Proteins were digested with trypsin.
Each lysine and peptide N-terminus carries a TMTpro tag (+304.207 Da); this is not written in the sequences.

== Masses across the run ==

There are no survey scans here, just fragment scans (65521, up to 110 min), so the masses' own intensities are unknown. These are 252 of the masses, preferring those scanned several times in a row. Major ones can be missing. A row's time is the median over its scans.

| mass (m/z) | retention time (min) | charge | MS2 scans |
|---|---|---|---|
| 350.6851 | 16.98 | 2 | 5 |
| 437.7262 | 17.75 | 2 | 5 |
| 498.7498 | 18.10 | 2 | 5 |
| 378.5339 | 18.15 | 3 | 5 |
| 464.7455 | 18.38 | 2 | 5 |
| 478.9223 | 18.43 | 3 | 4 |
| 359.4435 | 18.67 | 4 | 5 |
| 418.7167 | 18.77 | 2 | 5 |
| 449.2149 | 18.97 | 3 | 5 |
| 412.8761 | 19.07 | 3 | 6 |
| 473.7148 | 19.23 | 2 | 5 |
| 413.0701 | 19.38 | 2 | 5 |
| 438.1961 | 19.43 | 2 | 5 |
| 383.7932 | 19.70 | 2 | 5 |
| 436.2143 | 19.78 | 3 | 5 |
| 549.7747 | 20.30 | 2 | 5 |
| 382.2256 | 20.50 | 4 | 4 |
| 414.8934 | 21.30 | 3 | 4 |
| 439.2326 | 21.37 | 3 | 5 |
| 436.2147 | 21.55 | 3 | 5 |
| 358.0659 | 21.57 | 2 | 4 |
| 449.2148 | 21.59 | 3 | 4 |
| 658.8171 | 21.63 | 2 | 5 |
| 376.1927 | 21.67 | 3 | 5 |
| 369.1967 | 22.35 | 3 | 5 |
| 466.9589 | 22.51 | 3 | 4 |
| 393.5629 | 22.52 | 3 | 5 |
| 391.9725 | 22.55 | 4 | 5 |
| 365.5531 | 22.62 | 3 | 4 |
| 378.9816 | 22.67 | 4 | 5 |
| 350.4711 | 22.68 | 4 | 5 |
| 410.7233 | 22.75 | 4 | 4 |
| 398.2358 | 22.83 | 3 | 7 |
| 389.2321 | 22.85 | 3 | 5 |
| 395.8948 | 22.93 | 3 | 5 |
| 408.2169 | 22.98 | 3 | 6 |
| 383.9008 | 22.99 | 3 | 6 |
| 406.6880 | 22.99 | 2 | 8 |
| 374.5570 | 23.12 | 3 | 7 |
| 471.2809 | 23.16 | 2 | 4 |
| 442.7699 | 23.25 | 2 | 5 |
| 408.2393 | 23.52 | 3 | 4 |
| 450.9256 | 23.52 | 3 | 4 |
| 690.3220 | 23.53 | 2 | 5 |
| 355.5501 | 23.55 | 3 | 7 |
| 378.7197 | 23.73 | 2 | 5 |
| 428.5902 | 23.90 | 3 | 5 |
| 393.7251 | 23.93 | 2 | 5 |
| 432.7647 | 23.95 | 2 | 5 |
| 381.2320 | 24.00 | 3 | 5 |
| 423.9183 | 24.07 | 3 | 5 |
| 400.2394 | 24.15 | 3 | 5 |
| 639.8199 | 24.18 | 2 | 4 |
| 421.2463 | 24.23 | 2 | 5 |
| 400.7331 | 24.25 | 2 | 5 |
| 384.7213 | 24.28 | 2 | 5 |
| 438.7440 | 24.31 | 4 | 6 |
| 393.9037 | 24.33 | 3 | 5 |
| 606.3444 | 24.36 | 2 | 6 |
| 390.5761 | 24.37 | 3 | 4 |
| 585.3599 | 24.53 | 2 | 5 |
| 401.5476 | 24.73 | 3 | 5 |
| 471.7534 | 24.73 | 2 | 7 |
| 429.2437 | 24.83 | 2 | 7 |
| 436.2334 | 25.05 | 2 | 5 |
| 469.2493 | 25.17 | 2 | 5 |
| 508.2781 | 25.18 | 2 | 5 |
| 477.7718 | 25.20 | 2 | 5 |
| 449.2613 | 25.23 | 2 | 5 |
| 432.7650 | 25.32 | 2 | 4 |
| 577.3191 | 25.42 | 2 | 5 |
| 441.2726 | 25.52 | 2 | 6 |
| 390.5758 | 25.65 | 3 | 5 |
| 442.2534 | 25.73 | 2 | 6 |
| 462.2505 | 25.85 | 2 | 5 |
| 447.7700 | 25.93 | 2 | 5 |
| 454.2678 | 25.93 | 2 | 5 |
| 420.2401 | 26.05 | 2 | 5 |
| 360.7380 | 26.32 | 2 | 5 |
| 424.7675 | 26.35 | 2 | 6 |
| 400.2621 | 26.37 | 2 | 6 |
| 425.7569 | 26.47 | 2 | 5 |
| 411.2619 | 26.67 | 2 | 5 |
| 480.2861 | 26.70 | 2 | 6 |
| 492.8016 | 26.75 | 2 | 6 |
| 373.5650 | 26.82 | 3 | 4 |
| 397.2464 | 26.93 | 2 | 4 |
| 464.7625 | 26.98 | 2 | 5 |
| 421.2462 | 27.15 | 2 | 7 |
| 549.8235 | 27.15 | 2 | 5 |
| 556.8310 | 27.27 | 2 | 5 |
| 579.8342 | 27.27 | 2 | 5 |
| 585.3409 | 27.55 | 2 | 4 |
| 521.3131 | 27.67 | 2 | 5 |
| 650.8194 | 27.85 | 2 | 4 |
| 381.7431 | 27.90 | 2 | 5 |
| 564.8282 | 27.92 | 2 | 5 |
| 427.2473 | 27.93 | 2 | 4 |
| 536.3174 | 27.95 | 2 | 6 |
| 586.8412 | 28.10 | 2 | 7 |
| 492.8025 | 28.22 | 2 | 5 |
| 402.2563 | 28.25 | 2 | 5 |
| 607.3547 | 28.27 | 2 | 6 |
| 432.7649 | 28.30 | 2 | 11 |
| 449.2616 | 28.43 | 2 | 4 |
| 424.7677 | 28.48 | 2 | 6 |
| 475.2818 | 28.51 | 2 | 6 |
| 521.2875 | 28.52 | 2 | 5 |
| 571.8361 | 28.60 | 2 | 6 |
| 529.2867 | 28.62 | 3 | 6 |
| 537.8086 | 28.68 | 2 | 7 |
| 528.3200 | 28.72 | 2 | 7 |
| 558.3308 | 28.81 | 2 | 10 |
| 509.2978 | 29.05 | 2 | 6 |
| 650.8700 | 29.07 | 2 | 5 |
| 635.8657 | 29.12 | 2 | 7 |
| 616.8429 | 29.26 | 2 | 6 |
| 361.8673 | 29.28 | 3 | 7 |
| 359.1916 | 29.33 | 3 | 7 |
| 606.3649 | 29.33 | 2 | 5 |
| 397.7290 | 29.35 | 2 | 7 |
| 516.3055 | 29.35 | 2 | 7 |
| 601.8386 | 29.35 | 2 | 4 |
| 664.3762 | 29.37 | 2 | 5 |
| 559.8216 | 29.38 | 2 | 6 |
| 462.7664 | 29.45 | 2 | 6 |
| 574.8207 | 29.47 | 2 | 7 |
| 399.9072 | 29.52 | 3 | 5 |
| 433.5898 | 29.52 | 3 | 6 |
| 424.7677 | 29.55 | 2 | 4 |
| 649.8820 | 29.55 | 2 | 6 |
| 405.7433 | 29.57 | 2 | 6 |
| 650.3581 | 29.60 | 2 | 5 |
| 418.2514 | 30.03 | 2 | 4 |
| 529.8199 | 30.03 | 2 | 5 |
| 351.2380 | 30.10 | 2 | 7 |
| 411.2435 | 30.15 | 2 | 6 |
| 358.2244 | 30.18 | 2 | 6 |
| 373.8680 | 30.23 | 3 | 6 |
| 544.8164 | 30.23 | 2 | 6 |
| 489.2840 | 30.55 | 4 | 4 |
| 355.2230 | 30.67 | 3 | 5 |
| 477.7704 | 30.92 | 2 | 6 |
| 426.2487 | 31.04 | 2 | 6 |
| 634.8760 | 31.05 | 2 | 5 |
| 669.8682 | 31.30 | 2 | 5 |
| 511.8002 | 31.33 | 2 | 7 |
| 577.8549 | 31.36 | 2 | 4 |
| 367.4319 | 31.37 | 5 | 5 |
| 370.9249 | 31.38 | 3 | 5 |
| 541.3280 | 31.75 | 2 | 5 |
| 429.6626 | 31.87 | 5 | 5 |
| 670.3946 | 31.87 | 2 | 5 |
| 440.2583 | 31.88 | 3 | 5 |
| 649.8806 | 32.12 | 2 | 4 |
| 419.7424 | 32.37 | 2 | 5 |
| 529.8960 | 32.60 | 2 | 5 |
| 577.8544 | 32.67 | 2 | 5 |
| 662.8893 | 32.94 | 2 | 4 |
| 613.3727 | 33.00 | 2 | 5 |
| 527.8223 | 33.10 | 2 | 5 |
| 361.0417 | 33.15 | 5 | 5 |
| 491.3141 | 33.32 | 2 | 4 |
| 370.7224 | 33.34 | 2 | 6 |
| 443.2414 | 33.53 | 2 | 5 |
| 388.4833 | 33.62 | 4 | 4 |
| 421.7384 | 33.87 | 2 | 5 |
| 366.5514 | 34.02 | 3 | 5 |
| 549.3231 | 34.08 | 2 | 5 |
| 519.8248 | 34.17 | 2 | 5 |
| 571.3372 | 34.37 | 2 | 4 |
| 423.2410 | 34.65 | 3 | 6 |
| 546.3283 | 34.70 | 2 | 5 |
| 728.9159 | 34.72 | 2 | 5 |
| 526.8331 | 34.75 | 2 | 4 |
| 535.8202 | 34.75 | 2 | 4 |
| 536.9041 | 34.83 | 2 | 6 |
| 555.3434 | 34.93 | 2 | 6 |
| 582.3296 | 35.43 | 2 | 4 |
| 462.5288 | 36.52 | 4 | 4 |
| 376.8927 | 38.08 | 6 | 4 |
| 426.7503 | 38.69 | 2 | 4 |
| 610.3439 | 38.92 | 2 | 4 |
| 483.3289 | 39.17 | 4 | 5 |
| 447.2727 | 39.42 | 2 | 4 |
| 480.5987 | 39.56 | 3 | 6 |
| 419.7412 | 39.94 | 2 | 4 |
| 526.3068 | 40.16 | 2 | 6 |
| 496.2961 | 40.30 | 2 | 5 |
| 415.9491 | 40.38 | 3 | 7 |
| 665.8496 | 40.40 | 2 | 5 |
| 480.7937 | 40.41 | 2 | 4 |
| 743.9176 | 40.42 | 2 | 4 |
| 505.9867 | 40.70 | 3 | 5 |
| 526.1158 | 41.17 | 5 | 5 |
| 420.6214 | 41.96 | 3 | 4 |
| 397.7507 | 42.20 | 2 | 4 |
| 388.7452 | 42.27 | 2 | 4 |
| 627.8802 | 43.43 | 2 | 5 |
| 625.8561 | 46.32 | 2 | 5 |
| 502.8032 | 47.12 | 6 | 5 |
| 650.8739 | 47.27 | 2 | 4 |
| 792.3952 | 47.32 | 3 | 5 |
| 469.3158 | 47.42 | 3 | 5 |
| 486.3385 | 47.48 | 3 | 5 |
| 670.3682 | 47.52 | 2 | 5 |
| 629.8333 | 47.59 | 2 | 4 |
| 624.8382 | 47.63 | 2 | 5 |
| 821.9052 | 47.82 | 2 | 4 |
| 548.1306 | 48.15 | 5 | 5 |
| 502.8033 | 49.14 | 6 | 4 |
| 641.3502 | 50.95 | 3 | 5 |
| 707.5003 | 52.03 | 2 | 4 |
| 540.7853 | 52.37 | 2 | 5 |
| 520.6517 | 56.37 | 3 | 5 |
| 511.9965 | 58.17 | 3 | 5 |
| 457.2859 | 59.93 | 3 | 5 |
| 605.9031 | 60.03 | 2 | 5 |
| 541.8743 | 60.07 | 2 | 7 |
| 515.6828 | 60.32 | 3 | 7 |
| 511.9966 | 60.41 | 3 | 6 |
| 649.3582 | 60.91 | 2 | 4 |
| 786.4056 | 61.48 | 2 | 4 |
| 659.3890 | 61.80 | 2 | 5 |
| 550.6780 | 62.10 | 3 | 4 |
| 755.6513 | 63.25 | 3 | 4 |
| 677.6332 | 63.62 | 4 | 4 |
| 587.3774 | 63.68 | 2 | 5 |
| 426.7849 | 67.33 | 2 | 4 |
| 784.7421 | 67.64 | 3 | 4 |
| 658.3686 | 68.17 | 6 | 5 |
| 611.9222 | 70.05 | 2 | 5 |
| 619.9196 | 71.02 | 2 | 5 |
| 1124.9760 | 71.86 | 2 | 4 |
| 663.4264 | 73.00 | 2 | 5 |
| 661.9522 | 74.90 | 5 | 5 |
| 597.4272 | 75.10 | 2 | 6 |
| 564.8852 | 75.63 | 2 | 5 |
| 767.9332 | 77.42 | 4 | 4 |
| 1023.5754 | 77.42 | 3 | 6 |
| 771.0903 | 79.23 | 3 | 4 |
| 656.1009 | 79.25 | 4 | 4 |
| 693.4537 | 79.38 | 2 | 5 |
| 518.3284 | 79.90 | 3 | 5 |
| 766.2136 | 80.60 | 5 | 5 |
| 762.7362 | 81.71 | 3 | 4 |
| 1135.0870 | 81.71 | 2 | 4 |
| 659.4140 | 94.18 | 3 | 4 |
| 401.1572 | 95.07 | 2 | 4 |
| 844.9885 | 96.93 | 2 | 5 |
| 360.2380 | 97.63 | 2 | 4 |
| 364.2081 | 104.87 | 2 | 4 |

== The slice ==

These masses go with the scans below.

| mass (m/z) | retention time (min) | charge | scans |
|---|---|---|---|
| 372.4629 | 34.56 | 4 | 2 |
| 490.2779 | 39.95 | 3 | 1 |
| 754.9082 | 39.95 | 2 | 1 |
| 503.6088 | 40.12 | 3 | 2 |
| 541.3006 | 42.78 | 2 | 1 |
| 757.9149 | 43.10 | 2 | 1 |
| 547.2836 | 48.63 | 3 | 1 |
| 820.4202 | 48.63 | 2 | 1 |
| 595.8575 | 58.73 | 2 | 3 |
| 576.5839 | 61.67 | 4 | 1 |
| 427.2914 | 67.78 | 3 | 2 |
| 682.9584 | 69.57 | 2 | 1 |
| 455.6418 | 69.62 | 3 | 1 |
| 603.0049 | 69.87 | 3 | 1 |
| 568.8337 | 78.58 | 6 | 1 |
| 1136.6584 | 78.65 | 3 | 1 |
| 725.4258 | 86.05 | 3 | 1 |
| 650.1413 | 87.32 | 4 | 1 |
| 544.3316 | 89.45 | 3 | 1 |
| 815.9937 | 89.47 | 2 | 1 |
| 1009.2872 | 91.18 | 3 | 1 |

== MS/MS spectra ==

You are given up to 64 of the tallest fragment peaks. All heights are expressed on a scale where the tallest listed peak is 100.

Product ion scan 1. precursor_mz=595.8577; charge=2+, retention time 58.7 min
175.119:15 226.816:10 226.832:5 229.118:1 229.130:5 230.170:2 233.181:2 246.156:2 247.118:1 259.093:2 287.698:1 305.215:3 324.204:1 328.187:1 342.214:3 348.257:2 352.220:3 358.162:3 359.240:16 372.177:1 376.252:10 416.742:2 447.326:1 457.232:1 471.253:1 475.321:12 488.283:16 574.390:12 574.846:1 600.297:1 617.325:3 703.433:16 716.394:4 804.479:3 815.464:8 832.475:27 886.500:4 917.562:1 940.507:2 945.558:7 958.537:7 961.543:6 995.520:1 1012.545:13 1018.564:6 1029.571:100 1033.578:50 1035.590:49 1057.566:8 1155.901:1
Interpreted peaks: [(175.119, "y1"), (246.156, "y2"), (359.240, "y3"), (488.283, "y4"), (617.325, "y5"), (716.394, "y6"), (815.464, "y7"), (376.252, "b1"), (475.321, "b2"), (574.390, "b3"), (703.433, "b4"), (832.475, "b5"), (945.558, "b6"), (229.130, "y2-NH3"), (342.214, "y3-NH3"), (471.253, "y4-NH3"), (600.297, "y5-NH3"), (348.257, "a1"), (447.326, "a2"), (804.479, "a5"), (917.562, "a6"), (328.187, "internal VVE"), (358.162, "internal VEE"), (372.177, "internal EEL"), (457.232, "internal VVEE"), (305.215, "cleaved tag")]
Call: AVVEELAR
Confidence: confident

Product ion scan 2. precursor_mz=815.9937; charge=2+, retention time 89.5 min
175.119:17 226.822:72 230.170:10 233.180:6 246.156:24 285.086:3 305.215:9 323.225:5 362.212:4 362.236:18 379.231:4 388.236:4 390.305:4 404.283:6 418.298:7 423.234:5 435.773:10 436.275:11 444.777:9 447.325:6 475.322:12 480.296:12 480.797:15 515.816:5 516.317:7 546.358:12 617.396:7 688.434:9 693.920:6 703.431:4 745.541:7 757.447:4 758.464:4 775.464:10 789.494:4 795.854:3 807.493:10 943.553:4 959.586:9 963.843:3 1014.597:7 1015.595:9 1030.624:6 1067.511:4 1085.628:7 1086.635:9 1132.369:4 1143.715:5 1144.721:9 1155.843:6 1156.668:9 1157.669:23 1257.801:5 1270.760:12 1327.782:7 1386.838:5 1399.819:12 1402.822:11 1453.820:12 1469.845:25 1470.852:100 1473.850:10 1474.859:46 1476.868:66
Interpreted peaks: [(175.119, "y1"), (246.156, "y2"), (943.553, "y9"), (1014.597, "y10"), (1085.628, "y11"), (1156.668, "y12"), (362.236, "b1"), (475.322, "b2"), (546.358, "b3"), (617.396, "b4"), (688.434, "b5"), (775.464, "b6"), (959.586, "b8"), (1030.624, "b9"), (1143.715, "b10"), (757.447, "b6-H2O"), (447.325, "a2"), (807.493, "parent-NH3++"), (305.215, "cleaved tag")]
Call: GIAAASLAAILEAR
Confidence: confident

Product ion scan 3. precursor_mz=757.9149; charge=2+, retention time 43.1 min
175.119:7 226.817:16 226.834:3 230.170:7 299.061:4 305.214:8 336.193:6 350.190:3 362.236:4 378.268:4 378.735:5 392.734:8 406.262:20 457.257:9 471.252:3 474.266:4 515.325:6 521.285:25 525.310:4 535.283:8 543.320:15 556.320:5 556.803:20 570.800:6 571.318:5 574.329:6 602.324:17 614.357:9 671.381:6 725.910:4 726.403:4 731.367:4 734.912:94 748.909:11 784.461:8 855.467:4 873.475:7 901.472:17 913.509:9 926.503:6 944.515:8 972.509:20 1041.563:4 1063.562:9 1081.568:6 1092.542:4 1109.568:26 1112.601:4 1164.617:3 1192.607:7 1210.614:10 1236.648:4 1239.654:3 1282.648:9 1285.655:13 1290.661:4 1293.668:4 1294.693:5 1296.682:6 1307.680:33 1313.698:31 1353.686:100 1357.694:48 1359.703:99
Interpreted peaks: [(175.119, "y1"), (474.266, "y4"), (602.324, "y5"), (731.367, "y6"), (901.472, "y8"), (972.509, "y9"), (1109.568, "y10"), (406.262, "b1"), (543.320, "b2"), (614.357, "b3"), (671.381, "b4"), (784.461, "b5"), (392.734, "b5++"), (913.509, "b6"), (457.257, "b6++"), (1041.563, "b7"), (521.285, "b7++"), (1112.601, "b8"), (556.803, "b8++"), (1092.542, "y10-NH3"), (525.310, "b2-H2O"), (378.268, "a1"), (515.325, "a2"), (748.909, "parent-H2O++"), (305.214, "cleaved tag")]
Call: THAGIEQAIS[Formyl]R
Confidence: fairly confident

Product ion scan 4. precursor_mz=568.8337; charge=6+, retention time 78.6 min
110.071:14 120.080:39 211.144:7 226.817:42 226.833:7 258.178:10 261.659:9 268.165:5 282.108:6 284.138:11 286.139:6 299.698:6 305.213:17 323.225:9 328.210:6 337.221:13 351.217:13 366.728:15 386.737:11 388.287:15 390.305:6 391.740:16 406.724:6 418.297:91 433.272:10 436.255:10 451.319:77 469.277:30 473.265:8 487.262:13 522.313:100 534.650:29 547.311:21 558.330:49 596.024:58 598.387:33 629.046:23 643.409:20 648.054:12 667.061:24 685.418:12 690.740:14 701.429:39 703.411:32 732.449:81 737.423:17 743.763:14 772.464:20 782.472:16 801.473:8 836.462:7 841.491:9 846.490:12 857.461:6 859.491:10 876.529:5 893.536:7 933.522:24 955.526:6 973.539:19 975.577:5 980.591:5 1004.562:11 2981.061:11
Interpreted peaks: [(451.319, "y1"), (598.387, "y2"), (299.698, "y2++"), (685.418, "y3"), (782.472, "y4"), (391.740, "y4++"), (836.462, "b5"), (487.262, "b6++"), (703.411, "b7++"), (469.277, "b7+++"), (801.473, "b9++"), (534.650, "b9+++"), (558.330, "b10+++"), (893.536, "b11++"), (596.024, "b11+++"), (629.046, "b12+++"), (648.054, "b13+++"), (667.061, "b14+++"), (690.740, "b15+++"), (859.491, "y15-H2O++"), (268.165, "internal PVA"), (286.139, "internal IGD"), (110.071, "imm H"), (120.080, "imm F"), (305.213, "cleaved tag")]
Call: FQQAGHKPVALVGGATGLIGDPSFK
Confidence: confident

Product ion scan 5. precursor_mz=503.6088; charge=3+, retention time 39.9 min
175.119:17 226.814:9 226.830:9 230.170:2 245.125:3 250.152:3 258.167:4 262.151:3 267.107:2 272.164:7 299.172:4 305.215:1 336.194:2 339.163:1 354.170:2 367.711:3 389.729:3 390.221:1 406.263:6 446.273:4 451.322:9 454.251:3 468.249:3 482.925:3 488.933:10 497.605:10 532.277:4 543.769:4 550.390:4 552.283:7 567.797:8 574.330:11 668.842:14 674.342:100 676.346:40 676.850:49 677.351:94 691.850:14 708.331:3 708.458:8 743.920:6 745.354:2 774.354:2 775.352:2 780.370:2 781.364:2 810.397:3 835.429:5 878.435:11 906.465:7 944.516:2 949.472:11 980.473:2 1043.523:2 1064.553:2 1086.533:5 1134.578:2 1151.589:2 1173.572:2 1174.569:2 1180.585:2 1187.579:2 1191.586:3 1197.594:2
Interpreted peaks: [(175.119, "y1"), (262.151, "y2"), (446.273, "y4"), (574.330, "y5"), (552.283, "y10++"), (406.263, "b1"), (272.164, "b2++"), (336.194, "b4++"), (468.249, "b6++"), (532.277, "b7++"), (1134.578, "b8"), (567.797, "b8++"), (245.125, "y2-NH3"), (708.331, "y6-NH3"), (878.435, "y8-NH3"), (949.472, "y9-NH3"), (1086.533, "y10-NH3"), (543.769, "y10-NH3++"), (497.605, "parent-H2O+++"), (305.215, "cleaved tag")]
Call: THAGIEQAISR with a sodium ion in place of a proton (+21.982 Da) (unlocalised)
Confidence: fairly confident

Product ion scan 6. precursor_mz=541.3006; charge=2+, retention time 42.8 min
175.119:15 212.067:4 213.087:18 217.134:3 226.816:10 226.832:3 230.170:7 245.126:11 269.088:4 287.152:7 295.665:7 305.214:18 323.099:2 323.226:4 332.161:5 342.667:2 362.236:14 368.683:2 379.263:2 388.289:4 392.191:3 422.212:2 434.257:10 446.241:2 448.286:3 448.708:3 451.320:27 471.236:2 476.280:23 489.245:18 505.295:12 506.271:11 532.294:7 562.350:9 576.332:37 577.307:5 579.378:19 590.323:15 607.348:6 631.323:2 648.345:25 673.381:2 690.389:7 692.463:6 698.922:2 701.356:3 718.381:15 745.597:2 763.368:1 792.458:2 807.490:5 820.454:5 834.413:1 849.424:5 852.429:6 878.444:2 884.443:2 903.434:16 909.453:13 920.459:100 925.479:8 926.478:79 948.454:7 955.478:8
Interpreted peaks: [(175.119, "y1"), (506.271, "y4"), (577.307, "y5"), (648.345, "y6"), (434.257, "b1"), (505.295, "b2"), (576.332, "b3"), (673.381, "b4"), (820.454, "b5"), (245.126, "y2-NH3"), (392.191, "y3-NH3"), (489.245, "y4-NH3"), (631.323, "y6-NH3"), (792.458, "a5"), (532.294, "parent-H2O++"), (332.161, "internal PFS"), (305.214, "cleaved tag")]
Call: EAAPFSR
Confidence: confident
Looks chimeric with: GNNQPDIQK (3+, m/z 541.31): y1 451.320, b2 476.280, y2 579.378, b3 590.323, y3 692.463, b4 718.381, y4 807.490

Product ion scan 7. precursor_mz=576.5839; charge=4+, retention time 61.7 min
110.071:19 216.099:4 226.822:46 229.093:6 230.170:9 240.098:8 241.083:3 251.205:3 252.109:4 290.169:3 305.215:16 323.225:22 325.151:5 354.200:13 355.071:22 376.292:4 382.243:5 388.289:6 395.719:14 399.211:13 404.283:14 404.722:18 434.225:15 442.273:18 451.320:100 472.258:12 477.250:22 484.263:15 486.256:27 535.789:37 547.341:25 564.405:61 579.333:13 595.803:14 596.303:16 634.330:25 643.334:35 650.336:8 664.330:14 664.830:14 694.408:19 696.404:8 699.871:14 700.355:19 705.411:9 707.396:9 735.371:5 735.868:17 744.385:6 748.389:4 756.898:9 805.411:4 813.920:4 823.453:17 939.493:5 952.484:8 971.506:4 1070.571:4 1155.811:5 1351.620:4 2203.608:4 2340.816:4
Interpreted peaks: [(451.320, "y1"), (564.405, "y2"), (442.273, "b1"), (579.333, "b2"), (290.169, "b2++"), (707.396, "b3"), (354.200, "b3++"), (404.722, "b4++"), (971.506, "b5"), (486.256, "b5++"), (1070.571, "b6"), (535.789, "b6++"), (643.334, "b8++"), (699.871, "b9++"), (756.898, "b10++"), (813.920, "b11++"), (395.719, "b4-H2O++"), (477.250, "b5-H2O++"), (634.330, "b8-H2O++"), (748.389, "b10-NH3++"), (805.411, "b11-NH3++"), (216.099, "internal TN"), (229.093, "internal NN"), (110.071, "imm H"), (305.215, "cleaved tag")]
Call: HHQTYVTNLNNLIK
Confidence: confident

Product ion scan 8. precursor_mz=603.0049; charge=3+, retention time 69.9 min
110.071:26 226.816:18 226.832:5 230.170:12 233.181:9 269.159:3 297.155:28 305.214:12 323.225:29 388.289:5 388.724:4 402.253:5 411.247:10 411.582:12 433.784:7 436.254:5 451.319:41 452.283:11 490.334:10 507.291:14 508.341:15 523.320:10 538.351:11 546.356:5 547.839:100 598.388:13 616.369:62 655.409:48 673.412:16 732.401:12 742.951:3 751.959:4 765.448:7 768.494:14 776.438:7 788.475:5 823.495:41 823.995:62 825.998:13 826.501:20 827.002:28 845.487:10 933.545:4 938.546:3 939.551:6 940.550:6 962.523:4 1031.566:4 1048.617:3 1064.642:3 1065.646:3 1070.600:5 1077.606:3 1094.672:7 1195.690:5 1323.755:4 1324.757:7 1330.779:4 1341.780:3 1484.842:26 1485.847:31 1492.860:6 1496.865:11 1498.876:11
Interpreted peaks: [(451.319, "y1"), (508.341, "y2"), (776.438, "y4"), (388.724, "y4++"), (962.523, "y5"), (436.254, "b1"), (507.291, "b2"), (732.401, "b4"), (845.487, "b5"), (1031.566, "b6"), (490.334, "y2-H2O"), (110.071, "imm H"), (305.214, "cleaved tag")]
Call: MAPQIWHMGK
Confidence: confident

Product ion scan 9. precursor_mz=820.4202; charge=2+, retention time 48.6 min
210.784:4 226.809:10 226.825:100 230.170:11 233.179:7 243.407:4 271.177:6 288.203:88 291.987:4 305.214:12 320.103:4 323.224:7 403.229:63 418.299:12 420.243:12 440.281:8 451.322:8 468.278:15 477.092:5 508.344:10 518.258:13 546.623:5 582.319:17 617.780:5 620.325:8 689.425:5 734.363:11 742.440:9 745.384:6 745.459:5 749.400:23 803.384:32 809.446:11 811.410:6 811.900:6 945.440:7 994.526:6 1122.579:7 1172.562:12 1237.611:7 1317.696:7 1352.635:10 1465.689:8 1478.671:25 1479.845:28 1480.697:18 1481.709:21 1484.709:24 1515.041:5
Interpreted peaks: [(288.203, "y2"), (403.229, "y3"), (518.258, "y4"), (945.440, "y8"), (1172.562, "y10"), (468.278, "b1"), (582.319, "b2"), (809.446, "b4"), (994.526, "b6"), (1122.579, "b7"), (1237.611, "b8"), (1352.635, "b9"), (271.177, "y2-NH3"), (440.281, "a1"), (811.410, "parent-H2O++"), (811.900, "parent-NH3++"), (305.214, "cleaved tag")]
Call: YNLNNAQN[Deamidated]DLR
Confidence: confident

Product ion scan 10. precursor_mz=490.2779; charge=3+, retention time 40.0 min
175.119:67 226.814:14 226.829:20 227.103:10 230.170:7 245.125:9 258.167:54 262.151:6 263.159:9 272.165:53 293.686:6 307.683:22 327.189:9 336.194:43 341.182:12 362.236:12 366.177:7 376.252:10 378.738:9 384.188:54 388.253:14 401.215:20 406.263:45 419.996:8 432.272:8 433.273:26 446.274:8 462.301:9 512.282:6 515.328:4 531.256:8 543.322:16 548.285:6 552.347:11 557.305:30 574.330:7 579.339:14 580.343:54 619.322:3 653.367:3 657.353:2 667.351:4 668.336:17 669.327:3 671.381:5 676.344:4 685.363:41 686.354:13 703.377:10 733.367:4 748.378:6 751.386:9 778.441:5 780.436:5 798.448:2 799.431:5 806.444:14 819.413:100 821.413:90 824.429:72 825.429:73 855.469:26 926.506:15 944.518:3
Against scan 5, the neutral mass is about 39.99 Da lighter. Recurring here: scan 5's b1, b2++, b4++, y1, y2, y4 and y5. Shifted by that mass, divided by the ion's charge: that scan's b7++ to 512.282.
Interpreted peaks: [(175.119, "y1"), (262.151, "y2"), (446.274, "y4"), (574.330, "y5"), (685.363, "y6"), (798.448, "y7"), (855.469, "y8"), (926.506, "y9"), (406.263, "b1"), (543.322, "b2"), (272.165, "b2++"), (307.683, "b3++"), (671.381, "b4"), (336.194, "b4++"), (512.282, "b7++"), (245.125, "y2-NH3"), (557.305, "y5-NH3"), (667.351, "y6-H2O"), (668.336, "y6-NH3"), (780.436, "y7-H2O"), (263.159, "b2-H2O++"), (653.367, "b4-H2O"), (327.189, "b4-H2O++"), (515.328, "a2")]
Call: THAGIE[Dehydrated]QAISR
Confidence: fairly confident

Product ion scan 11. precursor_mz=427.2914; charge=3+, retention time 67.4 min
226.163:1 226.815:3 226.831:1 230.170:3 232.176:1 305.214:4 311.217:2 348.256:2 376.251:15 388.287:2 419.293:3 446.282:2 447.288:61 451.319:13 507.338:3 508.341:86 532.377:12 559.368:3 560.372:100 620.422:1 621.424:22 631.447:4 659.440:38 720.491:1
Interpreted peaks: [(451.319, "y1"), (226.163, "y1++"), (508.341, "y2"), (621.424, "y3"), (311.217, "y3++"), (720.491, "y4"), (376.251, "b1"), (447.288, "b2"), (560.372, "b3"), (659.440, "b4"), (348.256, "a1"), (419.293, "a2"), (532.377, "a3"), (631.447, "a4"), (305.214, "cleaved tag")]
Call: AALVLGK
Confidence: fairly confident

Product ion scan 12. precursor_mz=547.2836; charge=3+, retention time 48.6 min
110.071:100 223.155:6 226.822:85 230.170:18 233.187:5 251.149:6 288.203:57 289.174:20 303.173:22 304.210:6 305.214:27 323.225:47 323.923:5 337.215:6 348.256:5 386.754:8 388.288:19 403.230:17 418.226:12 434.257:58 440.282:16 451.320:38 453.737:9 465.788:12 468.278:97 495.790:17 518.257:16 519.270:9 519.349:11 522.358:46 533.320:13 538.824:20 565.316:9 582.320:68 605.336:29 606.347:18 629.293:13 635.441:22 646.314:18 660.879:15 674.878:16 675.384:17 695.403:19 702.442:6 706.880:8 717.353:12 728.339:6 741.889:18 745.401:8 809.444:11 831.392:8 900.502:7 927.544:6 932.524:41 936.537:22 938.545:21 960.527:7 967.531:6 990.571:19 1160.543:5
Same neutral mass as scan 9, in a different charge state and at about the same time. The peaks in common include scan 9's b1, b2, b4, y2, y3 and y4.
Interpreted peaks: [(288.203, "y2"), (403.230, "y3"), (518.257, "y4"), (646.314, "y5"), (717.353, "y6"), (831.392, "y7"), (468.278, "b1"), (582.320, "b2"), (695.403, "b3"), (809.444, "b4"), (629.293, "y5-NH3"), (440.282, "a1"), (305.214, "cleaved tag")]
Call: YNLNNAQN[Deamidated]DLR
Confidence: confident

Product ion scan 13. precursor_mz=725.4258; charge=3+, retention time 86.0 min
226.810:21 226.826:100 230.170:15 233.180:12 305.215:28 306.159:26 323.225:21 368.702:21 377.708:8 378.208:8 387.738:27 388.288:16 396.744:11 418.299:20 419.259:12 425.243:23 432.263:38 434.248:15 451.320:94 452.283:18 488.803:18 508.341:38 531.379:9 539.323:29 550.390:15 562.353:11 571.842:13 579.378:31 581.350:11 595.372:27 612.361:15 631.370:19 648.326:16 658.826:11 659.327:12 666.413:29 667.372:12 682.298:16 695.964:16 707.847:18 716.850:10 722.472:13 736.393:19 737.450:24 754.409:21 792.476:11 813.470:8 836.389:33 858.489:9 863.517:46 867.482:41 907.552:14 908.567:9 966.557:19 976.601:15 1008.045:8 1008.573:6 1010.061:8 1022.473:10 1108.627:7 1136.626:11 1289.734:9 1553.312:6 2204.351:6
Interpreted peaks: [(451.320, "y1"), (579.378, "y2"), (907.552, "y5"), (452.283, "b1"), (667.372, "b3"), (754.409, "b4"), (867.482, "b5"), (966.557, "b6"), (562.353, "y2-NH3"), (736.393, "b4-H2O"), (1136.626, "b8-H2O"), (305.215, "cleaved tag")]
Call: FSQSLVSTITNLQK
Confidence: confident

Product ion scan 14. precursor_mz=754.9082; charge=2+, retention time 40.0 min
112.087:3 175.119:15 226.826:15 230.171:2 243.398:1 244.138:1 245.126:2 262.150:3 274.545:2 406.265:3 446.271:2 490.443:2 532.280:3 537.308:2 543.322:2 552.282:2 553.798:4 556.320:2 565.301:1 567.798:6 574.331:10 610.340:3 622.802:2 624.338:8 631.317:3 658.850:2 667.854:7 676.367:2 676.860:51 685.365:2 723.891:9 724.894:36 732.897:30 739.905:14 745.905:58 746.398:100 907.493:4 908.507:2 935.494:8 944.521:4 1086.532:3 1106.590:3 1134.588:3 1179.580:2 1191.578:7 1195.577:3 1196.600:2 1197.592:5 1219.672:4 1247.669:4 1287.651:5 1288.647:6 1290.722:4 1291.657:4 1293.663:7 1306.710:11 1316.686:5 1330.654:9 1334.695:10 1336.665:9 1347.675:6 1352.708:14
The same neutral mass as scan 5, in a different charge state and at about the same time. The peaks in common include scan 5's b7++, b8, b8++, y1, y2, y4, y5 and y10++.
Interpreted peaks: [(175.119, "y1"), (262.150, "y2"), (446.271, "y4"), (574.331, "y5"), (552.282, "y10++"), (406.265, "b1"), (543.322, "b2"), (935.494, "b6"), (532.280, "b7++"), (1134.588, "b8"), (567.798, "b8++"), (1247.669, "b9"), (624.338, "b9++"), (1334.695, "b10"), (667.854, "b10++"), (244.138, "y2-H2O"), (245.126, "y2-NH3"), (556.320, "y5-H2O"), (1086.532, "y10-NH3"), (1316.686, "b10-H2O"), (658.850, "b10-H2O++"), (907.493, "a6"), (1106.590, "a8"), (1219.672, "a9"), (1306.710, "a10"), (745.905, "parent-H2O++"), (746.398, "parent-NH3++"), (112.087, "imm R-NH3")]
Call: THAGIEQAISR with a sodium ion in place of a proton (+21.982 Da); the site is not settled
Confidence: fairly confident

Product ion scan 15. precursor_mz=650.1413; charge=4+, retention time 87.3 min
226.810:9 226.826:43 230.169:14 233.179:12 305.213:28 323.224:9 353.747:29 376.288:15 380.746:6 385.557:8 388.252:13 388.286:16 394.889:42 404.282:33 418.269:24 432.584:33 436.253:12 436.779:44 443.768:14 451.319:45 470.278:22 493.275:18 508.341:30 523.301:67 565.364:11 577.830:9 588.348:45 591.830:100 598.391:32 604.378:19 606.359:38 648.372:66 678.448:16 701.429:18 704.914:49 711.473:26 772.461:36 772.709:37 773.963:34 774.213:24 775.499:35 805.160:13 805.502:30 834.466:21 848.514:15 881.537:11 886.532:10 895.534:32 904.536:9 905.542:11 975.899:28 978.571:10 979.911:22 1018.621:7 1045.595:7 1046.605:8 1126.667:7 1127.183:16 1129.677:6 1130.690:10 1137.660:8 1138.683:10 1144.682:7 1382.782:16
Interpreted peaks: [(451.319, "y1"), (508.341, "y2"), (678.448, "y4"), (775.499, "y5"), (388.252, "y5++"), (436.779, "y6++"), (1045.595, "b7"), (523.301, "b7++"), (591.830, "b8++"), (394.889, "b8+++"), (648.372, "b9++"), (432.584, "b9+++"), (704.914, "b10++"), (470.278, "b10+++"), (305.213, "cleaved tag"), (1046.605, "b7 isotope")]
Call: LRGDALDHLLIFGPPGLGK
Confidence: confident

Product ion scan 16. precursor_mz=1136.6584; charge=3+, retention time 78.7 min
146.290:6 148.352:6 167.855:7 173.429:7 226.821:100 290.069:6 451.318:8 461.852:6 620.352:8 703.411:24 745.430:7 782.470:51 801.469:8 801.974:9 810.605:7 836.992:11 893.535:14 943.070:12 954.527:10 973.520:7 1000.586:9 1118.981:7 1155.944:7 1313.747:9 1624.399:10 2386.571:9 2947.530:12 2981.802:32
The same neutral mass as scan 4, in a different charge state and at about the same time. The peaks in common include that scan's b7++, b9++, b11++, y1 and y4.
Interpreted peaks: [(451.318, "y1"), (782.470, "y4"), (954.527, "y6"), (973.520, "b6"), (703.411, "b7++"), (801.469, "b9++"), (836.992, "b10++"), (893.535, "b11++"), (943.070, "b12++"), (1313.747, "b21++"), (801.974, "b9++ isotope")]
Call: FQQAGHKPVALVGGATGLIGDPSFK
Confidence: fairly confident

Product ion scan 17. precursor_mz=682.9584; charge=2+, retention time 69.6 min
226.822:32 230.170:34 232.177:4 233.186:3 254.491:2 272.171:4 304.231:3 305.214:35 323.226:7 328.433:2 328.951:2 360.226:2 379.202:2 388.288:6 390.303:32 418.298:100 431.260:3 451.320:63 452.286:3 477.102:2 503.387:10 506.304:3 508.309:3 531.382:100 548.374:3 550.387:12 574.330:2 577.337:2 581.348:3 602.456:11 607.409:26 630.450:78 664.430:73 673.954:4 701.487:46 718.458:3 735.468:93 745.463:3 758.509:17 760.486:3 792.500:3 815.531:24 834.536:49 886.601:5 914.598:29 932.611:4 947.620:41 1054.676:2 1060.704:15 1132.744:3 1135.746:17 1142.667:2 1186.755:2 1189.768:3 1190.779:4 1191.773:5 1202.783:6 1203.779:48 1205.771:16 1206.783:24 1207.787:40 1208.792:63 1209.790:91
Interpreted peaks: [(451.320, "y1"), (550.387, "y2"), (607.409, "y3"), (664.430, "y4"), (735.468, "y5"), (834.536, "y6"), (947.620, "y7"), (418.298, "b1"), (531.382, "b2"), (630.450, "b3"), (701.487, "b4"), (758.509, "b5"), (815.531, "b6"), (914.598, "b7"), (390.303, "a1"), (503.387, "a2"), (602.456, "a3"), (886.601, "a7"), (673.954, "parent-H2O++"), (305.214, "cleaved tag")]
Call: LLVAGGVK
Confidence: confident

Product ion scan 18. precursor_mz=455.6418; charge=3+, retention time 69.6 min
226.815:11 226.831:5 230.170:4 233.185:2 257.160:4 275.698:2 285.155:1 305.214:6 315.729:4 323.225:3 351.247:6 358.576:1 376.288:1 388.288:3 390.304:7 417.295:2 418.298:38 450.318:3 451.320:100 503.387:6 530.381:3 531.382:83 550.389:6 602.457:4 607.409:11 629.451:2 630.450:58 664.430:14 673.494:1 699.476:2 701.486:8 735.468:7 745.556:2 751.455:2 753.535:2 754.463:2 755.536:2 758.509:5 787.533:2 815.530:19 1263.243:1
The same neutral mass as scan 17, in a different charge state and at about the same time. The peaks in common include that scan's b4, b5, b6, y1, y2, y3, y4 and y5.
Interpreted peaks: [(451.320, "y1"), (550.389, "y2"), (275.698, "y2++"), (607.409, "y3"), (664.430, "y4"), (735.468, "y5"), (418.298, "b1"), (531.382, "b2"), (630.450, "b3"), (701.486, "b4"), (758.509, "b5"), (815.530, "b6"), (390.304, "a1"), (503.387, "a2"), (602.457, "a3"), (673.494, "a4"), (787.533, "a6"), (285.155, "internal VAGG"), (305.214, "cleaved tag")]
Call: LLVAGGVK
Confidence: confident

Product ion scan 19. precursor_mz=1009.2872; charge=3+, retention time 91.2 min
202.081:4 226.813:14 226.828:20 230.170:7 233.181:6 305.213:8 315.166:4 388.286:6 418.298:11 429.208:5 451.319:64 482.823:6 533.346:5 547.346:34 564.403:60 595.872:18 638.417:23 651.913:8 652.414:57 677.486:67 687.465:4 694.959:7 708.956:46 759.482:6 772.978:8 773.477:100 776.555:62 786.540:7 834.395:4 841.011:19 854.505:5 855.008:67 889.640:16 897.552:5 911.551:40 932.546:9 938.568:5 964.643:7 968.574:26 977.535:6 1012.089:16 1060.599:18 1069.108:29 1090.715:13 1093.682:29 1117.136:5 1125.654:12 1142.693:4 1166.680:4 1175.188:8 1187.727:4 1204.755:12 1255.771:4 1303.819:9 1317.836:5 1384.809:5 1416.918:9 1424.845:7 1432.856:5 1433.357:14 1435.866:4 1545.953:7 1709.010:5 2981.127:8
Interpreted peaks: [(451.319, "y1"), (564.403, "y2"), (677.486, "y3"), (776.555, "y4"), (889.640, "y5"), (1090.715, "y7"), (1204.755, "y8"), (1317.836, "y9"), (418.298, "b1"), (964.643, "b3"), (482.823, "b3++"), (1093.682, "b4"), (547.346, "b4++"), (595.872, "b5++"), (1303.819, "b6"), (652.414, "b6++"), (708.956, "b7++"), (1545.953, "b8"), (773.477, "b8++"), (1709.010, "b9"), (855.008, "b9++"), (911.551, "b10++"), (968.574, "b11++"), (1012.089, "b12++"), (1069.108, "b13++"), (1125.654, "b14++"), (1175.188, "b15++"), (1187.727, "y8-NH3"), (1060.599, "b13-NH3++"), (1117.136, "b14-NH3++"), (1166.680, "b15-NH3++"), (202.081, "internal NS"), (315.166, "internal LNS"), (429.208, "internal LNSN"), (305.213, "cleaved tag")]
Call: LNKEPIIEYLNSNIVLLK
Confidence: confident

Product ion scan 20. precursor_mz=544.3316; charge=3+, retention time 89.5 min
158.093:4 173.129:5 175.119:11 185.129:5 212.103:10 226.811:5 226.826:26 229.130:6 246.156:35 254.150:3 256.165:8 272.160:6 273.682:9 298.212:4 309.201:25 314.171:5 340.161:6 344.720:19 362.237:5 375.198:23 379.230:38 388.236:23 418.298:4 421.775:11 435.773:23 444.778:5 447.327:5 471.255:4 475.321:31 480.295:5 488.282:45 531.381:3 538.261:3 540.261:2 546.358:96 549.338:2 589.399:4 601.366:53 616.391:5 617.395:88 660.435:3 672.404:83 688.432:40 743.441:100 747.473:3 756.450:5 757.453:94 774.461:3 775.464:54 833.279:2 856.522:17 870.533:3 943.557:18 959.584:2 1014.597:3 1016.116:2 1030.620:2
Same neutral mass as scan 2, in a different charge state and at about the same time. The peaks in common include scan 2's b5, b6, b8, b9, y1, y2, y9 and y10.
Interpreted peaks: [(175.119, "y1"), (246.156, "y2"), (375.198, "y3"), (488.282, "y4"), (601.366, "y5"), (672.404, "y6"), (743.441, "y7"), (856.522, "y8"), (943.557, "y9"), (1014.597, "y10"), (362.237, "b1"), (475.321, "b2"), (546.358, "b3"), (617.395, "b4"), (688.432, "b5"), (775.464, "b6"), (959.584, "b8"), (1030.620, "b9"), (158.093, "y1-NH3"), (229.130, "y2-NH3"), (471.255, "y4-NH3"), (757.453, "b6-H2O"), (870.533, "b7-H2O"), (447.327, "a2"), (589.399, "a4"), (660.435, "a5"), (747.473, "a6"), (185.129, "internal IA"), (254.150, "internal ASL-H2O"), (256.165, "internal IAA"), (272.160, "internal ASL"), (298.212, "internal AIL"), (314.171, "internal LEA")]
Call: GIAAASLAAILEAR
Confidence: confident

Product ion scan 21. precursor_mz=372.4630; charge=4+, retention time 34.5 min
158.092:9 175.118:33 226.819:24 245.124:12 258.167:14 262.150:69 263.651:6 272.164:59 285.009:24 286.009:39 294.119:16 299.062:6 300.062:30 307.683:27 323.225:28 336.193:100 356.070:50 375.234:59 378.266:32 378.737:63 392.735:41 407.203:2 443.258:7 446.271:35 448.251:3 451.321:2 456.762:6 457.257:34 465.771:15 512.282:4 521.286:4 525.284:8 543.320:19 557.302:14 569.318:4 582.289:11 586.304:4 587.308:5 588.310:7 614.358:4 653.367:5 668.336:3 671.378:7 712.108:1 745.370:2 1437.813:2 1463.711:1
Relative to scan 10, this peptide measures about 18.01 Da heavier. Recurring here: scan 10's b2, b2++, b3++, b4, b4++, y1, y2 and y4. Shifted by that mass, divided by the ion's charge: scan 10's b7++ to 521.286.
Interpreted peaks: [(175.118, "y1"), (262.150, "y2"), (375.234, "y3"), (446.271, "y4"), (543.320, "b2"), (272.164, "b2++"), (614.358, "b3"), (307.683, "b3++"), (671.378, "b4"), (336.193, "b4++"), (392.735, "b5++"), (457.257, "b6++"), (521.286, "b7++"), (158.092, "y1-NH3"), (245.124, "y2-NH3"), (557.302, "y5-NH3"), (653.367, "b4-H2O"), (448.251, "b6-H2O++"), (512.282, "b7-H2O++"), (378.266, "a1")]
Call: THAGIEQAISR
Confidence: confident

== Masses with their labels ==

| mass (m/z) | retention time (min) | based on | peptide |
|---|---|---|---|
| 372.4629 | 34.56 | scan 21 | THAGIEQAISR |
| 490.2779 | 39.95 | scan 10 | THAGIE[Dehydrated]QAISR |
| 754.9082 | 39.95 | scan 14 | THAGIEQAISR with a sodium ion in place of a proton (+21.982 Da) (unlocalised) |
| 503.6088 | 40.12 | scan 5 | THAGIEQAISR plus a sodium ion in place of a proton (+21.982 Da), site not determined |
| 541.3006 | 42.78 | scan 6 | EAAPFSR |
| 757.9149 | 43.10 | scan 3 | THAGIEQAIS[Formyl]R |
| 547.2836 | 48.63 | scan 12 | YNLNNAQN[Deamidated]DLR |
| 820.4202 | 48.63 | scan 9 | YNLNNAQN[Deamidated]DLR |
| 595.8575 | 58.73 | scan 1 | AVVEELAR |
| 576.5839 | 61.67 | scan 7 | HHQTYVTNLNNLIK |
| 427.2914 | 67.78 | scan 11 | AALVLGK |
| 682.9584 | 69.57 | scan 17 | LLVAGGVK |
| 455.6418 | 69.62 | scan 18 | LLVAGGVK |
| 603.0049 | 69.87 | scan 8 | MAPQIWHMGK |
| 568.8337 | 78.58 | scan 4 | FQQAGHKPVALVGGATGLIGDPSFK |
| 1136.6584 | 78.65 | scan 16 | FQQAGHKPVALVGGATGLIGDPSFK |
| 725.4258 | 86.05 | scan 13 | FSQSLVSTITNLQK |
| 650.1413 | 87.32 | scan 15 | LRGDALDHLLIFGPPGLGK |
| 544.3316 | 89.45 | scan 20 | GIAAASLAAILEAR |
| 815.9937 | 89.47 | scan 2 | GIAAASLAAILEAR |
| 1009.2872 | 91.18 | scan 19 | LNKEPIIEYLNSNIVLLK |